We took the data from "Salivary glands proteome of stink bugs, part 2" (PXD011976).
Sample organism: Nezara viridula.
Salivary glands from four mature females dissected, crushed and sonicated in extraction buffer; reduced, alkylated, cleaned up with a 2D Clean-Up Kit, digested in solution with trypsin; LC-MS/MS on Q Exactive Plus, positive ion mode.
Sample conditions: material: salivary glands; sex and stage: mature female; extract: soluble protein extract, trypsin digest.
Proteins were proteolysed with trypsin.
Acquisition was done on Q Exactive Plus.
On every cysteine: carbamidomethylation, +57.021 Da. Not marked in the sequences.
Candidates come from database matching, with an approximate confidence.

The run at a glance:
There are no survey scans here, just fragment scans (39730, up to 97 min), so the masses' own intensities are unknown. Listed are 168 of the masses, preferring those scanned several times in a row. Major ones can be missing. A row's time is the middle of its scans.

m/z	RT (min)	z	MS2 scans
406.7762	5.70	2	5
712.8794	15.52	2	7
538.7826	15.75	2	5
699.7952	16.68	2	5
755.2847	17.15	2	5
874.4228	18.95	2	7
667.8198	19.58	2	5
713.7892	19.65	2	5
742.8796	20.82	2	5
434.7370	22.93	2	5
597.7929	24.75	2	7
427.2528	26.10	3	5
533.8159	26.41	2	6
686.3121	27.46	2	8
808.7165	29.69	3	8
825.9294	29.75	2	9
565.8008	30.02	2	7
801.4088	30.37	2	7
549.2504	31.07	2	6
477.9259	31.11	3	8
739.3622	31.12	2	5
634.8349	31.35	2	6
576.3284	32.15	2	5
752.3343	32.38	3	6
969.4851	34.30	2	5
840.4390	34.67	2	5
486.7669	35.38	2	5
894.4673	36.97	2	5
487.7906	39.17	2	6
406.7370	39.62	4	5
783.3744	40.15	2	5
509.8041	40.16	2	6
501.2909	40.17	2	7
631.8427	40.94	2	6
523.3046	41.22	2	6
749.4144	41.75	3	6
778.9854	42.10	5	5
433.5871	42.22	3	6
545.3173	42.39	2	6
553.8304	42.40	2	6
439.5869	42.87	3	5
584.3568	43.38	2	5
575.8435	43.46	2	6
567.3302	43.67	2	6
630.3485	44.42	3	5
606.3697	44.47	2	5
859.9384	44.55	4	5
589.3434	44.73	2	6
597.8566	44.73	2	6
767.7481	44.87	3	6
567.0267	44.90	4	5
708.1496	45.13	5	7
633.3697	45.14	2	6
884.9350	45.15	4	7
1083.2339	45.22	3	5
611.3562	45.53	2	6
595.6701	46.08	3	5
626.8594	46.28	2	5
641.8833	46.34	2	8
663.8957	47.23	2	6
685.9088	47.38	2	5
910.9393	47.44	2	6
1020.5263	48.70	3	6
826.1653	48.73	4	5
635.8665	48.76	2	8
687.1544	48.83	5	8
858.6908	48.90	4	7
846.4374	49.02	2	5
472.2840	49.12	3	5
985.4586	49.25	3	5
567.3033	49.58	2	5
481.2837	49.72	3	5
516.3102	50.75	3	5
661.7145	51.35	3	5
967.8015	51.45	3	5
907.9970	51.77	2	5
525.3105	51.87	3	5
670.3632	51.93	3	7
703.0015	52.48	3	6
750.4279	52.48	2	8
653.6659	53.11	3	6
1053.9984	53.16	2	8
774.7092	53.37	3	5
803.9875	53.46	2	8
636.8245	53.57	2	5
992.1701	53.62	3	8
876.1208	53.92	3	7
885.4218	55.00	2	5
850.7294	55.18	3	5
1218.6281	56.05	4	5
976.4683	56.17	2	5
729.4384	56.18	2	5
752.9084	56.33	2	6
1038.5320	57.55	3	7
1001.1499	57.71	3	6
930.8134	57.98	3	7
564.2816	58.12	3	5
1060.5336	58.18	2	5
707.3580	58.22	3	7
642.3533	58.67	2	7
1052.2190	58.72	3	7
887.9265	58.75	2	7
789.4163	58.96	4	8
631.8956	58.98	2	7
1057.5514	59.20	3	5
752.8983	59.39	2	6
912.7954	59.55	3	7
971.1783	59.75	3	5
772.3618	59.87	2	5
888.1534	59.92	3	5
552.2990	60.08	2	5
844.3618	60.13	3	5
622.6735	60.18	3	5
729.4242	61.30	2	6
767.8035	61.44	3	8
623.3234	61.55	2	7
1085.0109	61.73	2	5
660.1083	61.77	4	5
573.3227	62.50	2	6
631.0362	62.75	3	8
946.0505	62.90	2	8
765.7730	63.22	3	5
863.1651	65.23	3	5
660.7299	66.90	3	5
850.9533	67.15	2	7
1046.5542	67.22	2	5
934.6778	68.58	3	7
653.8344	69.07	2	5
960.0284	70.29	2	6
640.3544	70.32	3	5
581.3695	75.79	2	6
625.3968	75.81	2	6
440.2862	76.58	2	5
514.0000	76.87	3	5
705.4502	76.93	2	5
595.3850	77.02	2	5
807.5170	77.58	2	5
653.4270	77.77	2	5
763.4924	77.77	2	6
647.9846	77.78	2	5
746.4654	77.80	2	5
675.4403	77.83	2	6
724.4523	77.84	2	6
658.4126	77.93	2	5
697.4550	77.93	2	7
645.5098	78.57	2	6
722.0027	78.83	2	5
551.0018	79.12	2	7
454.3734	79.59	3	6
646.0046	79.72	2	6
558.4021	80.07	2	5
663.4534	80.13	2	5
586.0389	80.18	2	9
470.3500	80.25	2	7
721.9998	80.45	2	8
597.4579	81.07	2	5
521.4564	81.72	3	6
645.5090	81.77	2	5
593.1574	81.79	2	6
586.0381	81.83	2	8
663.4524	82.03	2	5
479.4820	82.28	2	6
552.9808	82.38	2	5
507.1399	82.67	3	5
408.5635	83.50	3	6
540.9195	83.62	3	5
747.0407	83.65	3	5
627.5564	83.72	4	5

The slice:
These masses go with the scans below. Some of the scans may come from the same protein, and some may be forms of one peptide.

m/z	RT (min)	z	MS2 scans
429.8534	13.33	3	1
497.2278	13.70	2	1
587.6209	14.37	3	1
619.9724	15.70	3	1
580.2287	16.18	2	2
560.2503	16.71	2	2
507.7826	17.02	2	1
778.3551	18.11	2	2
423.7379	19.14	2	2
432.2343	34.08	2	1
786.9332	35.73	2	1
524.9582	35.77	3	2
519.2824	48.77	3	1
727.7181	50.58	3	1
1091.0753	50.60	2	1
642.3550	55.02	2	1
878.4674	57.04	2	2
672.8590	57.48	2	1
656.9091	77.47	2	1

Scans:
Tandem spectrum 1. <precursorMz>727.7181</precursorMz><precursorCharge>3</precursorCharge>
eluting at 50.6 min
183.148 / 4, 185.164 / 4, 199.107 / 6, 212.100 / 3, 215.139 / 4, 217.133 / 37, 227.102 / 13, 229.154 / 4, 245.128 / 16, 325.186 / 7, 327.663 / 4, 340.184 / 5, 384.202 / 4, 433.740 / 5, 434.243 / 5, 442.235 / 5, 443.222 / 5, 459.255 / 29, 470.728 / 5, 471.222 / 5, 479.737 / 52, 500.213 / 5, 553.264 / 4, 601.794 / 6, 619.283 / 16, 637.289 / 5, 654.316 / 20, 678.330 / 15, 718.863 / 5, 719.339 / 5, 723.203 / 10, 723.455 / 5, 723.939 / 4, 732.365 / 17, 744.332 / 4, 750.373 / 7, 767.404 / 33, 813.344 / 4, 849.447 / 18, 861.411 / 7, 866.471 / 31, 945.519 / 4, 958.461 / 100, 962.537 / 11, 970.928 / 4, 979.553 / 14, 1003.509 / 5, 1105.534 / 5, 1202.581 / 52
What it could be:
1. LTNNPNIVLPFPELCPTNK [very high, 99%]
Interpreted peaks: 199.107: int(PT), 212.100: int(NP), 215.139: b(2), 217.133: int(PF-CO), 227.102: int(PE), 245.128: int(PF), 325.186: int(PNI), 340.184: int(PEL), 443.222: b(4), 459.255: y(4), 470.728: y(8)-H2O++, 471.222: y(8)-NH3++, 479.737: y(8)++, 500.213: int(PELC), 553.264: y(9)++, 601.794: y(10)++, 619.283: y(5), 637.289: b(6)-NH3, 654.316: b(6), 732.365: y(6), 744.332: int(PFPELC), 750.373: b(7)-NH3, 767.404: b(7), 849.447: b(8)-NH3, 861.411: y(7), 866.471: b(8), 958.461: y(8), 962.537: b(9)-NH3, 979.553: b(9), 1105.534: y(9), 1202.581: y(10)

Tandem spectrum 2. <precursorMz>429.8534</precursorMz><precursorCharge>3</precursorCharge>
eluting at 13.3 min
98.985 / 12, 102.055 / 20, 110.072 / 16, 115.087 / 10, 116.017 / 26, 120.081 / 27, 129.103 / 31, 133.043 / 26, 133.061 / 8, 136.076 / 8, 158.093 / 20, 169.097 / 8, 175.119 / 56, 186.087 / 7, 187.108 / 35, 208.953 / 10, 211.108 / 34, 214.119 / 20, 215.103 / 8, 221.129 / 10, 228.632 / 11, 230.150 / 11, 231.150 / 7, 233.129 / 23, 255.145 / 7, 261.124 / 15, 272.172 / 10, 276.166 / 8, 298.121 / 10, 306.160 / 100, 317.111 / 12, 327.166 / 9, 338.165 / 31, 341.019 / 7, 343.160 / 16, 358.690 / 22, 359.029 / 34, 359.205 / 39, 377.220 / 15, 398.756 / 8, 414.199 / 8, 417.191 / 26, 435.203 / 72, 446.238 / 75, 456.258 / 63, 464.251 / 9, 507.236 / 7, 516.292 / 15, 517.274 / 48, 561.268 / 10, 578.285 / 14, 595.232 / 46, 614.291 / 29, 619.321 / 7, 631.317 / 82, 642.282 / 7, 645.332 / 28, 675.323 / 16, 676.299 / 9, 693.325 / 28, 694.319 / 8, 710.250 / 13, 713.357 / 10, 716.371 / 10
What it could be:
1. KTFSNDCEMR [very high, 99%]
Interpreted peaks: 102.055: imm(E), 120.081: imm(F), 133.043: imm(C(cam)), 158.093: y(1)-NH3, 175.119: y(1), 230.150: b(2), 298.121: y(4)++, 306.160: y(2), 317.111: int(SND), 359.205: b(3)-H2O, 377.220: b(3), 417.191: y(3)-H2O, 435.203: y(3), 446.238: b(4)-H2O, 464.251: b(4), 561.268: b(5)-NH3, 595.232: y(4), 676.299: b(6)-NH3, 693.325: b(6)

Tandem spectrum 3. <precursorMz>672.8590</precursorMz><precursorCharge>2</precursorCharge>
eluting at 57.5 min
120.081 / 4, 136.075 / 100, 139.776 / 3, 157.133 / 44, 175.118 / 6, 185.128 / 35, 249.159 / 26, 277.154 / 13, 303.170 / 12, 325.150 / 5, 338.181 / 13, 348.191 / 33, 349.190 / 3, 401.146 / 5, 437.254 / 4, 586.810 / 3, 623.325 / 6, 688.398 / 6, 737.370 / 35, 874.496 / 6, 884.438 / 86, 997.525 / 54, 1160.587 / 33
What it could be:
1. ALYLFNWVYR [very high, 99%]
Interpreted peaks: 120.081: imm(F), 136.075: imm(Y), 157.133: a(2), 175.118: y(1), 185.128: b(2), 249.159: int(LY-CO), 277.154: int(LY), 338.181: y(2), 348.191: b(3), 437.254: y(3), 623.325: y(4), 737.370: y(5), 884.438: y(6), 997.525: y(7), 1160.587: y(8)

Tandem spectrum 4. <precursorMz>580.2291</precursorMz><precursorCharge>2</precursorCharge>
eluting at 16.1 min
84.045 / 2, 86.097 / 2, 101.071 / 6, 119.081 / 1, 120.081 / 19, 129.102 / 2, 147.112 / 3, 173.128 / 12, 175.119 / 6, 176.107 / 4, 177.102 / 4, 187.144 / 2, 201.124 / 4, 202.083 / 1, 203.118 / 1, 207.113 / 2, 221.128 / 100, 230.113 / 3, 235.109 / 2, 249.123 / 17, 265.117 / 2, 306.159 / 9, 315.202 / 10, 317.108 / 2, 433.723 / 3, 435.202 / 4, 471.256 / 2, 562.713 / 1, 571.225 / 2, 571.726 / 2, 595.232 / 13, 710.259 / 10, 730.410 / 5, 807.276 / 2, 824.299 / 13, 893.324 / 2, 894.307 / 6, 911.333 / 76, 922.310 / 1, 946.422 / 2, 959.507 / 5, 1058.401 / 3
Compared with scan 2, the neutral mass is about 128.09 Da lighter. The peaks in common include that scan's y(1), y(2), y(3) and y(4). Moved by the same mass: scan 2's b(3) to 249.123 (b(2) here).
What it could be:
1. TFSNDCEMR [very high, 99%]
Interpreted peaks: 84.045: imm(E-H2O), 120.081: imm(F), 175.119: y(1), 202.083: int(SN), 207.113: int(FS-CO), 221.128: a(2), 235.109: int(FS), 249.123: b(2), 306.159: y(2), 317.108: int(SND), 435.202: y(3), 571.225: p-H2O++, 571.726: p-H2O++ isotope, 595.232: y(4), 710.259: y(5), 807.276: y(6)-NH3, 824.299: y(6), 893.324: y(7)-H2O, 894.307: y(7)-NH3, 911.333: y(7), 1058.401: y(8)

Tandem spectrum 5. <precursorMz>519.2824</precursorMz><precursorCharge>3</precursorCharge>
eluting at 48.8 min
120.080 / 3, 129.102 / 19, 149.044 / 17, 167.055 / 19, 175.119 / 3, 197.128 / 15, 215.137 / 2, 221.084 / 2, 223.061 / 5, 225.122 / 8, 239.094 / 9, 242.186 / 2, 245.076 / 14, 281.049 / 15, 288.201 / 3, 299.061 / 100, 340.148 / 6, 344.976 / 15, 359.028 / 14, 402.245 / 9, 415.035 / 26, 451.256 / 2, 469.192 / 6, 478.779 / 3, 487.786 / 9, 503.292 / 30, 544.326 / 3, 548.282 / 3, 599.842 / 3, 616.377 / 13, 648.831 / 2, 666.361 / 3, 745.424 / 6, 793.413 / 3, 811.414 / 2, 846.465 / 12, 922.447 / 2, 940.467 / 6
What it could be:
1. [Gln->pyro-Glu]-QLDELKTELTNLR [very high, 99%]
Interpreted peaks: 175.119: y(1), 197.128: a(2), 225.122: b(2), 288.201: y(2), 340.148: b(3), 402.245: y(3), 469.192: b(4), 478.779: y(8)-H2O++, 487.786: y(8)++, 503.292: y(4), 544.326: y(9)++, 599.842: y(10)-H2O++, 616.377: y(5), 666.361: y(11)++, 745.424: y(6), 793.413: b(7)-H2O, 811.414: b(7), 846.465: y(7), 922.447: b(8)-H2O, 940.467: b(8)

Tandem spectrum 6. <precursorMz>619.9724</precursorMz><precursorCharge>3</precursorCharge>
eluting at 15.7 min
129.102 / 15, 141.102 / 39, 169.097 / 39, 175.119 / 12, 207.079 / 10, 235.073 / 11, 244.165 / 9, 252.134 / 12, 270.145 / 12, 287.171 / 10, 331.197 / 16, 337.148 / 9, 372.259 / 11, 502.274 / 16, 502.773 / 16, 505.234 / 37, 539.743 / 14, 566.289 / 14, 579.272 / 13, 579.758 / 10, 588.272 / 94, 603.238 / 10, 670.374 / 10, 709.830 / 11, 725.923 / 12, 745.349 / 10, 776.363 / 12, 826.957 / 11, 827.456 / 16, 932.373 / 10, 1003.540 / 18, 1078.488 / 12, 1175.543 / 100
What it could be:
1. PATVASGVPSNTECDKPK [very high, 99%]
Interpreted peaks: 129.102: y(1)-H2O, 141.102: a(2), 169.097: b(2), 244.165: y(2), 252.134: b(3)-H2O, 270.145: b(3), 372.259: y(3), 539.743: y(9)++, 566.289: b(7)-H2O, 579.272: y(10)-H2O++, 579.758: y(10)-NH3++, 588.272: y(10)++, 709.830: y(13)++, 745.349: y(14)++, 776.363: y(6), 1078.488: y(9), 1175.543: y(10)

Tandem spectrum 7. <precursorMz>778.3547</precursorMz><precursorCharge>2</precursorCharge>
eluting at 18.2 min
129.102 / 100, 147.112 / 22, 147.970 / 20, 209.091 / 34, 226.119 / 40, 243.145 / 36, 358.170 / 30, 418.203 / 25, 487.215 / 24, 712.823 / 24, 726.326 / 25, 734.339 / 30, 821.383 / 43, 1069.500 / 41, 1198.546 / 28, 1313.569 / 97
What it could be: no confident match

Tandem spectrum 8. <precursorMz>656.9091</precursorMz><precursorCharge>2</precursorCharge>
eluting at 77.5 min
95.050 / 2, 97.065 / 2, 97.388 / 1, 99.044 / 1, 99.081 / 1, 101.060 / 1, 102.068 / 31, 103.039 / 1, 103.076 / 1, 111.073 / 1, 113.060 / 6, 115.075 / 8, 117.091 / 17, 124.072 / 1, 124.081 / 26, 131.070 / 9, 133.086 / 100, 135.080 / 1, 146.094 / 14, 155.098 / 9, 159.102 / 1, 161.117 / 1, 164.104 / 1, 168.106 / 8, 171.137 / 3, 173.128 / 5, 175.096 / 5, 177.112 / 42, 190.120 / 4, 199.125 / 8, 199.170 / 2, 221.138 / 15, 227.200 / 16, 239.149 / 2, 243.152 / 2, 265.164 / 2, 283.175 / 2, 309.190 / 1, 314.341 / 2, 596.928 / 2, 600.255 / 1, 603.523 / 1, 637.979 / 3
What it could be: no peptide assigned

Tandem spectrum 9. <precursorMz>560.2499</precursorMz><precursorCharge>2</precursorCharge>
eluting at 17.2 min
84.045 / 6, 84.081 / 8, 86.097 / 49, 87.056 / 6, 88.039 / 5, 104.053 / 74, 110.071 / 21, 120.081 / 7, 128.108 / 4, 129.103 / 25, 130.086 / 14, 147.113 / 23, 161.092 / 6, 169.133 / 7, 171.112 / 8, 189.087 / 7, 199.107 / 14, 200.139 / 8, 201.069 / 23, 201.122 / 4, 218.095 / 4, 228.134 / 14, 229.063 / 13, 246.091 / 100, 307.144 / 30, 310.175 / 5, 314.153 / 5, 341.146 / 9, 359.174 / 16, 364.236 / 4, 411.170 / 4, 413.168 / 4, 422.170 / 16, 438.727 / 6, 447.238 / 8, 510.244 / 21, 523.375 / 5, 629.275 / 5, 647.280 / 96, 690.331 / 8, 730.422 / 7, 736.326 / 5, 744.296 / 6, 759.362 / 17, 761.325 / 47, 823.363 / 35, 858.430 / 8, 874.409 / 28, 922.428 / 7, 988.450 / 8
What it could be:
1. MNINPQDCK [very high, 99%]
Interpreted peaks: 84.045: imm(Q-NH3), 84.081: imm(K-NH3), 86.097: imm(L/I), 87.056: imm(N), 88.039: imm(D), 104.053: imm(M), 129.103: y(1)-H2O, 130.086: y(1)-NH3, 147.113: y(1), 200.139: int(NI-CO), 218.095: a(2), 228.134: int(NI), 229.063: b(2)-NH3, 246.091: b(2), 307.144: y(2), 341.146: int(PQD), 359.174: b(3), 422.170: y(3), 629.275: y(5)-H2O, 647.280: y(5), 744.296: y(6)-NH3, 761.325: y(6), 874.409: y(7), 988.450: y(8)

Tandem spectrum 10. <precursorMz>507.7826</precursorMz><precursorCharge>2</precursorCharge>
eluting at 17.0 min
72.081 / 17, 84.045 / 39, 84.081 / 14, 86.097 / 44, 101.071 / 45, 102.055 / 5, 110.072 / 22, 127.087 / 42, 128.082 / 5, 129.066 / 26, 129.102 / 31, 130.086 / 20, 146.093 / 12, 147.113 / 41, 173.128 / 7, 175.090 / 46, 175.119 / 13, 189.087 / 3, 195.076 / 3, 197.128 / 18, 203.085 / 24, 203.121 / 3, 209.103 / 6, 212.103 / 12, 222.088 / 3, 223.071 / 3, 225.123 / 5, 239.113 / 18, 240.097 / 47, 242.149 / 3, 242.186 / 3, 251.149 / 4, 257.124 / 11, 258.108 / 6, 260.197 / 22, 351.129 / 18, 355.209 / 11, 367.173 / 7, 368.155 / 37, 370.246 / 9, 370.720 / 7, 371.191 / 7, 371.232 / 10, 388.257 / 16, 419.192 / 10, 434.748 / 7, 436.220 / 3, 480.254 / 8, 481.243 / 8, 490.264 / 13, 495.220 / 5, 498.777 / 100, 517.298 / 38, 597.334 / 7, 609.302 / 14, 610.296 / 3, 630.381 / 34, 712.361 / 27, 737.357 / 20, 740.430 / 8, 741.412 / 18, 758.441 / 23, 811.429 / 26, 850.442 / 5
What it could be: unknown

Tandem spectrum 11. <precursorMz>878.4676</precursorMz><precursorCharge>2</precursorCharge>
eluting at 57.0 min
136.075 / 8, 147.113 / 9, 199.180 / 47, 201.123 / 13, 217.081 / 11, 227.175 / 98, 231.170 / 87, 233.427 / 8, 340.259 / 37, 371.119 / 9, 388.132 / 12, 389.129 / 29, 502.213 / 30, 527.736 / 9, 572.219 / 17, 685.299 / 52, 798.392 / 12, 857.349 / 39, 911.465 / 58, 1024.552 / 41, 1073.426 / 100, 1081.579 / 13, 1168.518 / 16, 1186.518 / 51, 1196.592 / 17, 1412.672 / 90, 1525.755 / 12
What it could be:
1. IILPTDEELGDTDIVI [very high, 99%]
Interpreted peaks: 199.180: a(2), 217.081: int(TD), 227.175: b(2), 231.170: y(2), 340.259: b(3), 389.129: int(GDTD), 572.219: int(PTDEE), 685.299: int(PTDEEL), 911.465: b(8), 1024.552: b(9), 1081.579: b(10), 1196.592: b(11), 1412.672: b(13), 1525.755: b(14)

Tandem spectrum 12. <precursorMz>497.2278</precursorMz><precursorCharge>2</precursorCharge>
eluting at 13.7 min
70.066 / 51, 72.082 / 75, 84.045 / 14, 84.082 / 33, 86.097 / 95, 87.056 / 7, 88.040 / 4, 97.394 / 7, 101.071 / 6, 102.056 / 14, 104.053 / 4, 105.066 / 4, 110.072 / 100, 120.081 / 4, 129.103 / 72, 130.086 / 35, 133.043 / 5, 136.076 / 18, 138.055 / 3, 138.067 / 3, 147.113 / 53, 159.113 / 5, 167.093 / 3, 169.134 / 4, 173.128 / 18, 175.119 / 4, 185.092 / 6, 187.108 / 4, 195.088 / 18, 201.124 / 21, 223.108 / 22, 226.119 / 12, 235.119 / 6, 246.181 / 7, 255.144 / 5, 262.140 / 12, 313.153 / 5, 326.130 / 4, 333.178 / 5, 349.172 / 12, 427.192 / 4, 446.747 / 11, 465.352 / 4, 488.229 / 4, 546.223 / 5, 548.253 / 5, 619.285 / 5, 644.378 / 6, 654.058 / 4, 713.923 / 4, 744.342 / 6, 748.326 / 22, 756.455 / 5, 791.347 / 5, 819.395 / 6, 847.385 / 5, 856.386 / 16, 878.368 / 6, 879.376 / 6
What it could be:
1. HGMYGVSDK [very high, 99%]
Interpreted peaks: 72.082: imm(V), 84.082: imm(K-NH3), 88.040: imm(D), 104.053: imm(M), 110.072: imm(H), 129.103: y(1)-H2O, 130.086: y(1)-NH3, 136.076: imm(Y), 147.113: y(1), 167.093: a(2), 195.088: b(2), 262.140: y(2), 326.130: b(3), 349.172: y(3), 488.229: p-H2O++, 856.386: y(8)

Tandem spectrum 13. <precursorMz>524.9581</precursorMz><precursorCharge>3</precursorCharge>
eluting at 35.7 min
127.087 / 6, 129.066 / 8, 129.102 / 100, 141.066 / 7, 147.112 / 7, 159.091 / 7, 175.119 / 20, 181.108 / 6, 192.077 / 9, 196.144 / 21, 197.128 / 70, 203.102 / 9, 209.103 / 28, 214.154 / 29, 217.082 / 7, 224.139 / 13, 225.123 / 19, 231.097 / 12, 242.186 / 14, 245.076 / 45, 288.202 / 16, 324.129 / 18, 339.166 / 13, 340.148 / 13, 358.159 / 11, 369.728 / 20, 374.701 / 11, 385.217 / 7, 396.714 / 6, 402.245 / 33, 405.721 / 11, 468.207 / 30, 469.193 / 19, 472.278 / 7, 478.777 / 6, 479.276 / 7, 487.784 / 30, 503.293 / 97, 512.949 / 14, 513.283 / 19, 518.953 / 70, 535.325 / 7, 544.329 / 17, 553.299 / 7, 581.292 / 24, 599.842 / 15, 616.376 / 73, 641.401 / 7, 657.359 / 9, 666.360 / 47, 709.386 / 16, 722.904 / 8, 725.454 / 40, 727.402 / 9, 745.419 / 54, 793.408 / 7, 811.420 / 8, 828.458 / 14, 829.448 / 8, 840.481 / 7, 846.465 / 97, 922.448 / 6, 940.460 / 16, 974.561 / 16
Relative to scan 5, the neutral mass is about 17.03 Da heavier. Shared peaks include scan 5's y(3), y(4), y(5), y(6), y(7), y(8)++, y(9)++ and y(11)++.
What it could be:
1. QLDELKTELTNLR [very high, 99%]
Interpreted peaks: 175.119: y(1), 203.102: int(TE-CO), 214.154: a(2), 217.082: int(DE-CO), 224.139: b(2)-H2O, 225.123: b(2)-NH3, 231.097: int(TE), 242.186: int(LK), 245.076: int(DE), 288.202: y(2), 339.166: b(3)-H2O, 340.148: b(3)-NH3, 358.159: int(LDE), 385.217: y(3)-NH3, 402.245: y(3), 405.721: b(7)-H2O++, 468.207: b(4)-H2O, 469.193: b(4)-NH3, 472.278: int(ELKT), 478.777: y(8)-H2O++, 479.276: y(8)-NH3++, 487.784: y(8)++, 503.293: y(4), 518.953: p-H2O+++, 535.325: y(9)-H2O++, 544.329: y(9)++, 581.292: b(5)-H2O, 599.842: y(10)-H2O++, 616.376: y(5), 657.359: y(11)-H2O++, 666.360: y(11)++, 709.386: b(6)-H2O, 722.904: y(12)++, 727.402: b(6), 745.419: y(6), 811.420: b(7)-NH3, 829.448: y(7)-NH3, 846.465: y(7), 940.460: b(8)-NH3, 974.561: y(8)

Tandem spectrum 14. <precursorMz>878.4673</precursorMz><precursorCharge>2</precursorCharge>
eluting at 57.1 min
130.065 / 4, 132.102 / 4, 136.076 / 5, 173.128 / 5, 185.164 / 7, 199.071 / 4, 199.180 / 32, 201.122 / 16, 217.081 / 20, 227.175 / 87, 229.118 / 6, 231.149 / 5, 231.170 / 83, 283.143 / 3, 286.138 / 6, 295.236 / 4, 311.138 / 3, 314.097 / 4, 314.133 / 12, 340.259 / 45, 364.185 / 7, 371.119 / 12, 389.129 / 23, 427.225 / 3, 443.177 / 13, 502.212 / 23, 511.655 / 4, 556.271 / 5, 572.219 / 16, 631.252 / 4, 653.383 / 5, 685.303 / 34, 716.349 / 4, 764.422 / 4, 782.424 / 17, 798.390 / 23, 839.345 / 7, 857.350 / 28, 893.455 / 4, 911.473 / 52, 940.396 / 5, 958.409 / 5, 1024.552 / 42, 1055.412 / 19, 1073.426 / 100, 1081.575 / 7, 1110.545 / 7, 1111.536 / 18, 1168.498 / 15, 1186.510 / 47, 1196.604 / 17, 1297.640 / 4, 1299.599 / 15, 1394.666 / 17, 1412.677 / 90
Same precursor as scan 11 and at about the same time. The peaks in common include scan 11's b(2), b(3), b(8), b(9), b(10), b(11), b(13) and y(2).
What it could be:
1. IILPTDEELGDTDIVI [very high, 99%]
Interpreted peaks: 132.102: y(1), 199.071: int(TD-H2O), 199.180: a(2), 201.122: int(DI-CO), 217.081: int(TD), 227.175: b(2), 229.118: int(DI), 231.170: y(2), 286.138: int(LGD), 314.133: int(PTD), 340.259: b(3), 389.129: int(GDTD), 443.177: int(PTDE), 572.219: int(PTDEE), 653.383: b(6), 685.303: int(PTDEEL), 764.422: b(7)-H2O, 782.424: b(7), 893.455: b(8)-H2O, 911.473: b(8), 1024.552: b(9), 1081.575: b(10), 1196.604: b(11), 1297.640: b(12), 1394.666: b(13)-H2O, 1412.677: b(13)

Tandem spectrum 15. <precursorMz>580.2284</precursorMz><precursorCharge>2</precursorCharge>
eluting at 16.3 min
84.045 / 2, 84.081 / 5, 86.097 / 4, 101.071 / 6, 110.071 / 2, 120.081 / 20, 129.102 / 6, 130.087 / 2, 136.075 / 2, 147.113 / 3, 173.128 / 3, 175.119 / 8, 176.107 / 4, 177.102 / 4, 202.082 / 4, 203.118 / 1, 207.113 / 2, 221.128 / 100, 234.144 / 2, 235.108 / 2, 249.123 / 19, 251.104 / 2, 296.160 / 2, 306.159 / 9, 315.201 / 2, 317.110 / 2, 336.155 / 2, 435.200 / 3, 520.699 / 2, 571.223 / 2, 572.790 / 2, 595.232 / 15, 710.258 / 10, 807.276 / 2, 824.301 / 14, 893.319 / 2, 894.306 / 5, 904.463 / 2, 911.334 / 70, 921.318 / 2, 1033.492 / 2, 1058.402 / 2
The same precursor as scan 4 and at about the same time. Shared peaks include that scan's y(1), y(2), y(3), y(4), y(5), y(6), y(7) and y(8).
What it could be:
1. TFSNDCEMR [very high, 99%]
Interpreted peaks: 84.045: imm(E-H2O), 120.081: imm(F), 175.119: y(1), 202.082: int(SN), 207.113: int(FS-CO), 221.128: a(2), 235.108: int(FS), 249.123: b(2), 306.159: y(2), 317.110: int(SND), 336.155: b(3), 435.200: y(3), 520.699: y(8)-H2O++, 571.223: p-H2O++, 595.232: y(4), 710.258: y(5), 807.276: y(6)-NH3, 824.301: y(6), 893.319: y(7)-H2O, 894.306: y(7)-NH3, 911.334: y(7), 1058.402: y(8)

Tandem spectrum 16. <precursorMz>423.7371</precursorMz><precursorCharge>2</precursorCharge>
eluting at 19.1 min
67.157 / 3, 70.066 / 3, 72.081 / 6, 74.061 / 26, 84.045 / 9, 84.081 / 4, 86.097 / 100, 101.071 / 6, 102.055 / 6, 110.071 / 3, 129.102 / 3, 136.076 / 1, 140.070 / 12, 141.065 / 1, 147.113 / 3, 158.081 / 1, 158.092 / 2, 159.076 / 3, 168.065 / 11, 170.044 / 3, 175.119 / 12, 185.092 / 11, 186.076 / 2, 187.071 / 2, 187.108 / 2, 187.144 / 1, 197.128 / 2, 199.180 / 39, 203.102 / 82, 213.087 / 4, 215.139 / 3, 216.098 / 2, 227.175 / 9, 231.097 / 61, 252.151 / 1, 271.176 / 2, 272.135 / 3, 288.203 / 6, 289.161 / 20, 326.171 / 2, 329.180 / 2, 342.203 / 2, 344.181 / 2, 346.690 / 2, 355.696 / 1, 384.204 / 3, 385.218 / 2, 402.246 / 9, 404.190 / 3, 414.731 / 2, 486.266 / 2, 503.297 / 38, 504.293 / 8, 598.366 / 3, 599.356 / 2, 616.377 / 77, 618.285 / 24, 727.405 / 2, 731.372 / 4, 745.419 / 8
Against scan 13, this peptide measures about 726.39 Da lighter. Shared peaks include scan 13's y(1), y(2), y(3), y(4), y(5) and y(6).
What it could be:
1. TELTNLR [very high, 99%]
Interpreted peaks: 74.061: a(1), 84.045: imm(E-H2O), 86.097: imm(L/I), 102.055: imm(E), 158.092: y(1)-NH3, 175.119: y(1), 187.144: int(LT-CO), 197.128: int(LT-H2O), 203.102: a(2), 213.087: b(2)-H2O, 215.139: int(LT), 216.098: int(TN), 231.097: b(2), 252.151: y(4)++, 271.176: y(2)-NH3, 288.203: y(2), 326.171: b(3)-H2O, 329.180: int(LTN), 344.181: b(3), 385.218: y(3)-NH3, 402.246: y(3), 414.731: p-H2O++, 486.266: y(4)-NH3, 503.297: y(4), 598.366: y(5)-H2O, 599.356: y(5)-NH3, 616.377: y(5), 727.405: y(6)-H2O, 745.419: y(6)

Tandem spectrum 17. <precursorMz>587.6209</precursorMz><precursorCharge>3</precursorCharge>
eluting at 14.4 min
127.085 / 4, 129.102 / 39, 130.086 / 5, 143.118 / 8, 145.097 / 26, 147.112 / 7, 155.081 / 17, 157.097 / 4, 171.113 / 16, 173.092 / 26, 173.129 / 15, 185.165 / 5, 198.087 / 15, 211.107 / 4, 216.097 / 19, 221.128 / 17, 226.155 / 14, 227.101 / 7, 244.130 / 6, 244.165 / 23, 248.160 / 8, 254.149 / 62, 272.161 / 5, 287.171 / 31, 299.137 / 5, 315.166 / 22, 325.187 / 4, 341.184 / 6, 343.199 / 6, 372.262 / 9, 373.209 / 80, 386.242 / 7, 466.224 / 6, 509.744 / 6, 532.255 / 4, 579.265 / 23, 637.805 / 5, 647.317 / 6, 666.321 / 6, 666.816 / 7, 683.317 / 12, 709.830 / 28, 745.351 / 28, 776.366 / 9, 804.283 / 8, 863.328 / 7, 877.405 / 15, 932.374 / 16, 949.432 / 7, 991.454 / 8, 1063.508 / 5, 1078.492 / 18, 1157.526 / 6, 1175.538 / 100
Compared with scan 6, this peptide measures about 97.05 Da lighter. Shared peaks include that scan's y(2), y(3), y(6), y(9), y(10), y(13)++ and y(14)++. Moved by the same mass: that scan's b(3) to 173.092 (b(2) here).
What it could be:
1. ATVASGVPSNTECDKPK [very high, 99%]
Interpreted peaks: 129.102: y(1)-H2O, 130.086: y(1)-NH3, 143.118: int(VA-CO), 145.097: a(2), 147.112: y(1), 155.081: b(2)-H2O, 157.097: int(GV), 171.113: int(VA), 173.092: b(2), 198.087: int(NT-H2O), 216.097: int(NT), 226.155: y(2)-H2O, 244.130: int(DK), 244.165: y(2), 254.149: b(3)-H2O, 272.161: b(3), 299.137: int(PSN), 315.166: int(VASG), 325.187: b(4)-H2O, 341.184: int(DKP), 343.199: b(4), 372.262: y(3), 579.265: y(10)-H2O++, 637.805: y(11)++, 647.317: y(5), 666.321: y(12)++, 709.830: y(13)++, 745.351: y(14)++, 776.366: y(6), 877.405: y(7), 991.454: y(8), 1078.492: y(9), 1157.526: y(10)-H2O, 1175.538: y(10)

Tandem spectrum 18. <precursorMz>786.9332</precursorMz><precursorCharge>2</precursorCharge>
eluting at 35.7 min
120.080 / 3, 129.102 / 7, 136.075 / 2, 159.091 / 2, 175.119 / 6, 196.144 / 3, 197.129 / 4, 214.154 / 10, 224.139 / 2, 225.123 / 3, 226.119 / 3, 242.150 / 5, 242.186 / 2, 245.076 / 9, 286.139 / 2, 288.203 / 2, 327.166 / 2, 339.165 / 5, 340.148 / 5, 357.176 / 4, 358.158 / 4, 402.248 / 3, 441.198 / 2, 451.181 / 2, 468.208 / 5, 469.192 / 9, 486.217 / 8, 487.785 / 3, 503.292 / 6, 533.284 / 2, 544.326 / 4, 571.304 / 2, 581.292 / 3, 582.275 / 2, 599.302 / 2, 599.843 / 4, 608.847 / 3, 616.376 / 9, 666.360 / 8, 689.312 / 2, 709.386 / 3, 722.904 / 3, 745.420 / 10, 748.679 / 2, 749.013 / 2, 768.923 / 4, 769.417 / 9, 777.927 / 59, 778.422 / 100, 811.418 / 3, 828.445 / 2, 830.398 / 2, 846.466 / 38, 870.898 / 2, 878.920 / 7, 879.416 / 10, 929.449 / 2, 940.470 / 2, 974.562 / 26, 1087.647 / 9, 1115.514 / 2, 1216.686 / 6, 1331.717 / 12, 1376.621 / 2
The same neutral mass as scan 13, at another charge and at about the same time. Shared peaks include that scan's y(5), y(6), y(7), y(8), y(8)++, y(9)++, y(11)++ and y(12)++.
What it could be:
1. QLDELKTELTNLR [very high, 99%]
Interpreted peaks: 175.119: y(1), 214.154: a(2), 224.139: b(2)-H2O, 225.123: b(2)-NH3, 242.150: b(2), 242.186: int(LK), 245.076: int(DE), 288.203: y(2), 339.165: b(3)-H2O, 340.148: b(3)-NH3, 357.176: b(3), 358.158: int(LDE), 402.248: y(3), 468.208: b(4)-H2O, 469.192: b(4)-NH3, 486.217: b(4), 487.785: y(8)++, 503.292: y(4), 544.326: y(9)++, 571.304: a(5), 581.292: b(5)-H2O, 582.275: b(5)-NH3, 599.302: b(5), 599.843: y(10)-H2O++, 608.847: y(10)++, 616.376: y(5), 666.360: y(11)++, 709.386: b(6)-H2O, 722.904: y(12)++, 745.420: y(6), 777.927: p-H2O++, 778.422: p-NH3++, 811.418: b(7)-NH3, 828.445: b(7), 846.466: y(7), 940.470: b(8)-NH3, 974.562: y(8), 1087.647: y(9), 1216.686: y(10), 1331.717: y(11)

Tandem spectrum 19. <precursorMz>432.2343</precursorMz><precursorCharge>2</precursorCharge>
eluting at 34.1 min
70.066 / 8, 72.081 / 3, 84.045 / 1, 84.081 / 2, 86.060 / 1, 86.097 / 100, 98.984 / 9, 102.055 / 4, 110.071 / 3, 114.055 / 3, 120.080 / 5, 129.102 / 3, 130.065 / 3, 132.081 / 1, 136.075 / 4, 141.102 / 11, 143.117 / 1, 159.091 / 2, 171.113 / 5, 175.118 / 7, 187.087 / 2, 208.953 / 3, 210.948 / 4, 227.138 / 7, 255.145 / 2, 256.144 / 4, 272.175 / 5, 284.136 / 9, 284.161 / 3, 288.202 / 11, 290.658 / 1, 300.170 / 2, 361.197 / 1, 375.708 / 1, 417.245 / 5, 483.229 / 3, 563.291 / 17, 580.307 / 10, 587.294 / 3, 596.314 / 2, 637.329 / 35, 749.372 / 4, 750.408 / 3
What it could be:
1. [Acetyl]-ALGYEIR [very high, 99%]
Interpreted peaks: 84.045: imm(E-H2O), 86.060: a(1), 86.097: imm(L/I), 102.055: imm(E), 114.055: b(1), 136.075: imm(Y), 143.117: int(LG-CO), 171.113: int(LG), 175.118: y(1), 227.138: b(2), 284.161: b(3), 288.202: y(2), 290.658: y(4)++, 375.708: y(6)++, 417.245: y(3), 580.307: y(4), 637.329: y(5), 750.408: y(6)

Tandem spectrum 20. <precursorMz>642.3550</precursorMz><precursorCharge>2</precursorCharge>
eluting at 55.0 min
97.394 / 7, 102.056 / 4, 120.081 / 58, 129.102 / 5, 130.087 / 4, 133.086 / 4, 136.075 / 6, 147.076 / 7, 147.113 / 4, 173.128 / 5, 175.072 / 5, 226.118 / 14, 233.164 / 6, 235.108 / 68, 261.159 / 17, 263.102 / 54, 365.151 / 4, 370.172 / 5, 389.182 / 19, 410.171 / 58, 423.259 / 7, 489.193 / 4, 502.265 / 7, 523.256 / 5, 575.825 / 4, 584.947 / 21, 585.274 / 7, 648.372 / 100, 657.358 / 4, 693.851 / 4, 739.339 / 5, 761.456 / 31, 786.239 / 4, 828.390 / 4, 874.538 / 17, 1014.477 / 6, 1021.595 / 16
What it could be: unassigned

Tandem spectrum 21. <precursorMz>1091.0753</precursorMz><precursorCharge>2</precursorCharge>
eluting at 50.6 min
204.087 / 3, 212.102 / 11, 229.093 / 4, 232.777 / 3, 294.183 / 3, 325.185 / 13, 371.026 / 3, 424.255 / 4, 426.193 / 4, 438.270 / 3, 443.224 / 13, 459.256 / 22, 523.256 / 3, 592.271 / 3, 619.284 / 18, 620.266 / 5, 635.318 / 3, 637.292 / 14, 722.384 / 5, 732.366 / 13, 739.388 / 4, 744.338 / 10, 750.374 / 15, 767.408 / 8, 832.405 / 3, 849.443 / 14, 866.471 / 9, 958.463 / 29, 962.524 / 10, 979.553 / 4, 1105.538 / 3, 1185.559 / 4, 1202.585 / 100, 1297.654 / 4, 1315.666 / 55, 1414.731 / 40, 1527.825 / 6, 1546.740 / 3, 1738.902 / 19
Same neutral mass as scan 1, in a different charge state and at about the same time. Shared peaks include that scan's b(8), b(9), y(4), y(5), y(6), y(8), y(9) and y(10).
What it could be:
1. LTNNPNIVLPFPELCPTNK [very high, 99%]
Interpreted peaks: 212.102: int(NP), 229.093: int(NN), 325.185: int(PNI), 424.255: int(PNIV), 426.193: b(4)-NH3, 443.224: b(4), 459.256: y(4), 523.256: b(5)-NH3, 619.284: y(5), 637.292: b(6)-NH3, 732.366: y(6), 744.338: int(PFPELC), 750.374: b(7)-NH3, 767.408: b(7), 849.443: b(8)-NH3, 866.471: b(8), 958.463: y(8), 962.524: b(9)-NH3, 979.553: b(9), 1105.538: y(9), 1185.559: y(10)-NH3, 1202.585: y(10), 1297.654: y(11)-H2O, 1315.666: y(11), 1414.731: y(12), 1527.825: y(13), 1738.902: y(15)

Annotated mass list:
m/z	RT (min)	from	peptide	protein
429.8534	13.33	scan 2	KTFSNDCEMR	Neuropeptide (A0A9P0MWL3)
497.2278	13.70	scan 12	HGMYGVSDK	Calcium-transporting ATPase (A0A9P0HAQ9)
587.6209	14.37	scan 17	ATVASGVPSNTECDKPK	NADH dehydrogenase [ubiquinone] 1 beta subcomplex subunit 11, mitochondrial (A0A9P0MSQ5)
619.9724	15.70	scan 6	PATVASGVPSNTECDKPK	NADH dehydrogenase [ubiquinone] 1 beta subcomplex subunit 11, mitochondrial (A0A9P0MSQ5)
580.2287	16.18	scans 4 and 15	TFSNDCEMR	Neuropeptide (A0A9P0MWL3)
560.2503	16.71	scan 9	MNINPQDCK	Actin-related protein 2 (A0A9P0H6V4)
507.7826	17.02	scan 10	unknown	-
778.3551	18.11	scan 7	unknown	-
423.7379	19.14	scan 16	TELTNLR	Large ribosomal subunit protein uL29 (A0A9P0E393)
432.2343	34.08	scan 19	[Acetyl]-ALGYEIR	SET domain-containing protein (A0A9P0MMF7)
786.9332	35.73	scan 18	QLDELKTELTNLR	Large ribosomal subunit protein uL29 (A0A9P0E393)
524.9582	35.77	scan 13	QLDELKTELTNLR	Large ribosomal subunit protein uL29 (A0A9P0E393)
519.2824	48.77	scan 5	[Gln->pyro-Glu]-QLDELKTELTNLR	Large ribosomal subunit protein uL29 (A0A9P0E393)
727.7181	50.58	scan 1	LTNNPNIVLPFPELCPTNK	SET domain-containing protein (A0A9P0MMF7)
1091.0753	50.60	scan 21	LTNNPNIVLPFPELCPTNK	SET domain-containing protein (A0A9P0MMF7)
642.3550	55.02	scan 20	unknown	-
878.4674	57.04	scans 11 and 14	IILPTDEELGDTDIVI	NADH dehydrogenase [ubiquinone] 1 beta subcomplex subunit 11, mitochondrial (A0A9P0MSQ5)
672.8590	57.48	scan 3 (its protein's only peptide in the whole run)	ALYLFNWVYR	ER lumen protein-retaining receptor (A0A9P0HB25) (rests on one peptide)
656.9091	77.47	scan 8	unknown	-

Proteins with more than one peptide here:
- Scans 1, 19 and 21: 2 peptides of SET domain-containing protein (NEZAVI_LOCUS8104, A0A9P0MMF7). These scans cover residues 2-8 and 69-87 of its 380 residues.
- Scans 2, 4 and 15: 2 peptides of Neuropeptide (NEZAVI_LOCUS15371, A0A9P0MWL3). These scans cover residues 46-55 of its 74 residues.
- Scans 5, 13, 16 and 18: 2 peptides of Large ribosomal subunit protein uL29 (NEZAVI_LOCUS495, A0A9P0E393). These scans cover residues 153-165 of its 256 residues.
- Scans 6, 11, 14 and 17: 3 peptides of NADH dehydrogenase [ubiquinone] 1 beta subcomplex subunit 11, mitochondrial (NEZAVI_LOCUS12213, A0A9P0MSQ5). These scans cover residues 37-54 and 133-148 of its 148 residues.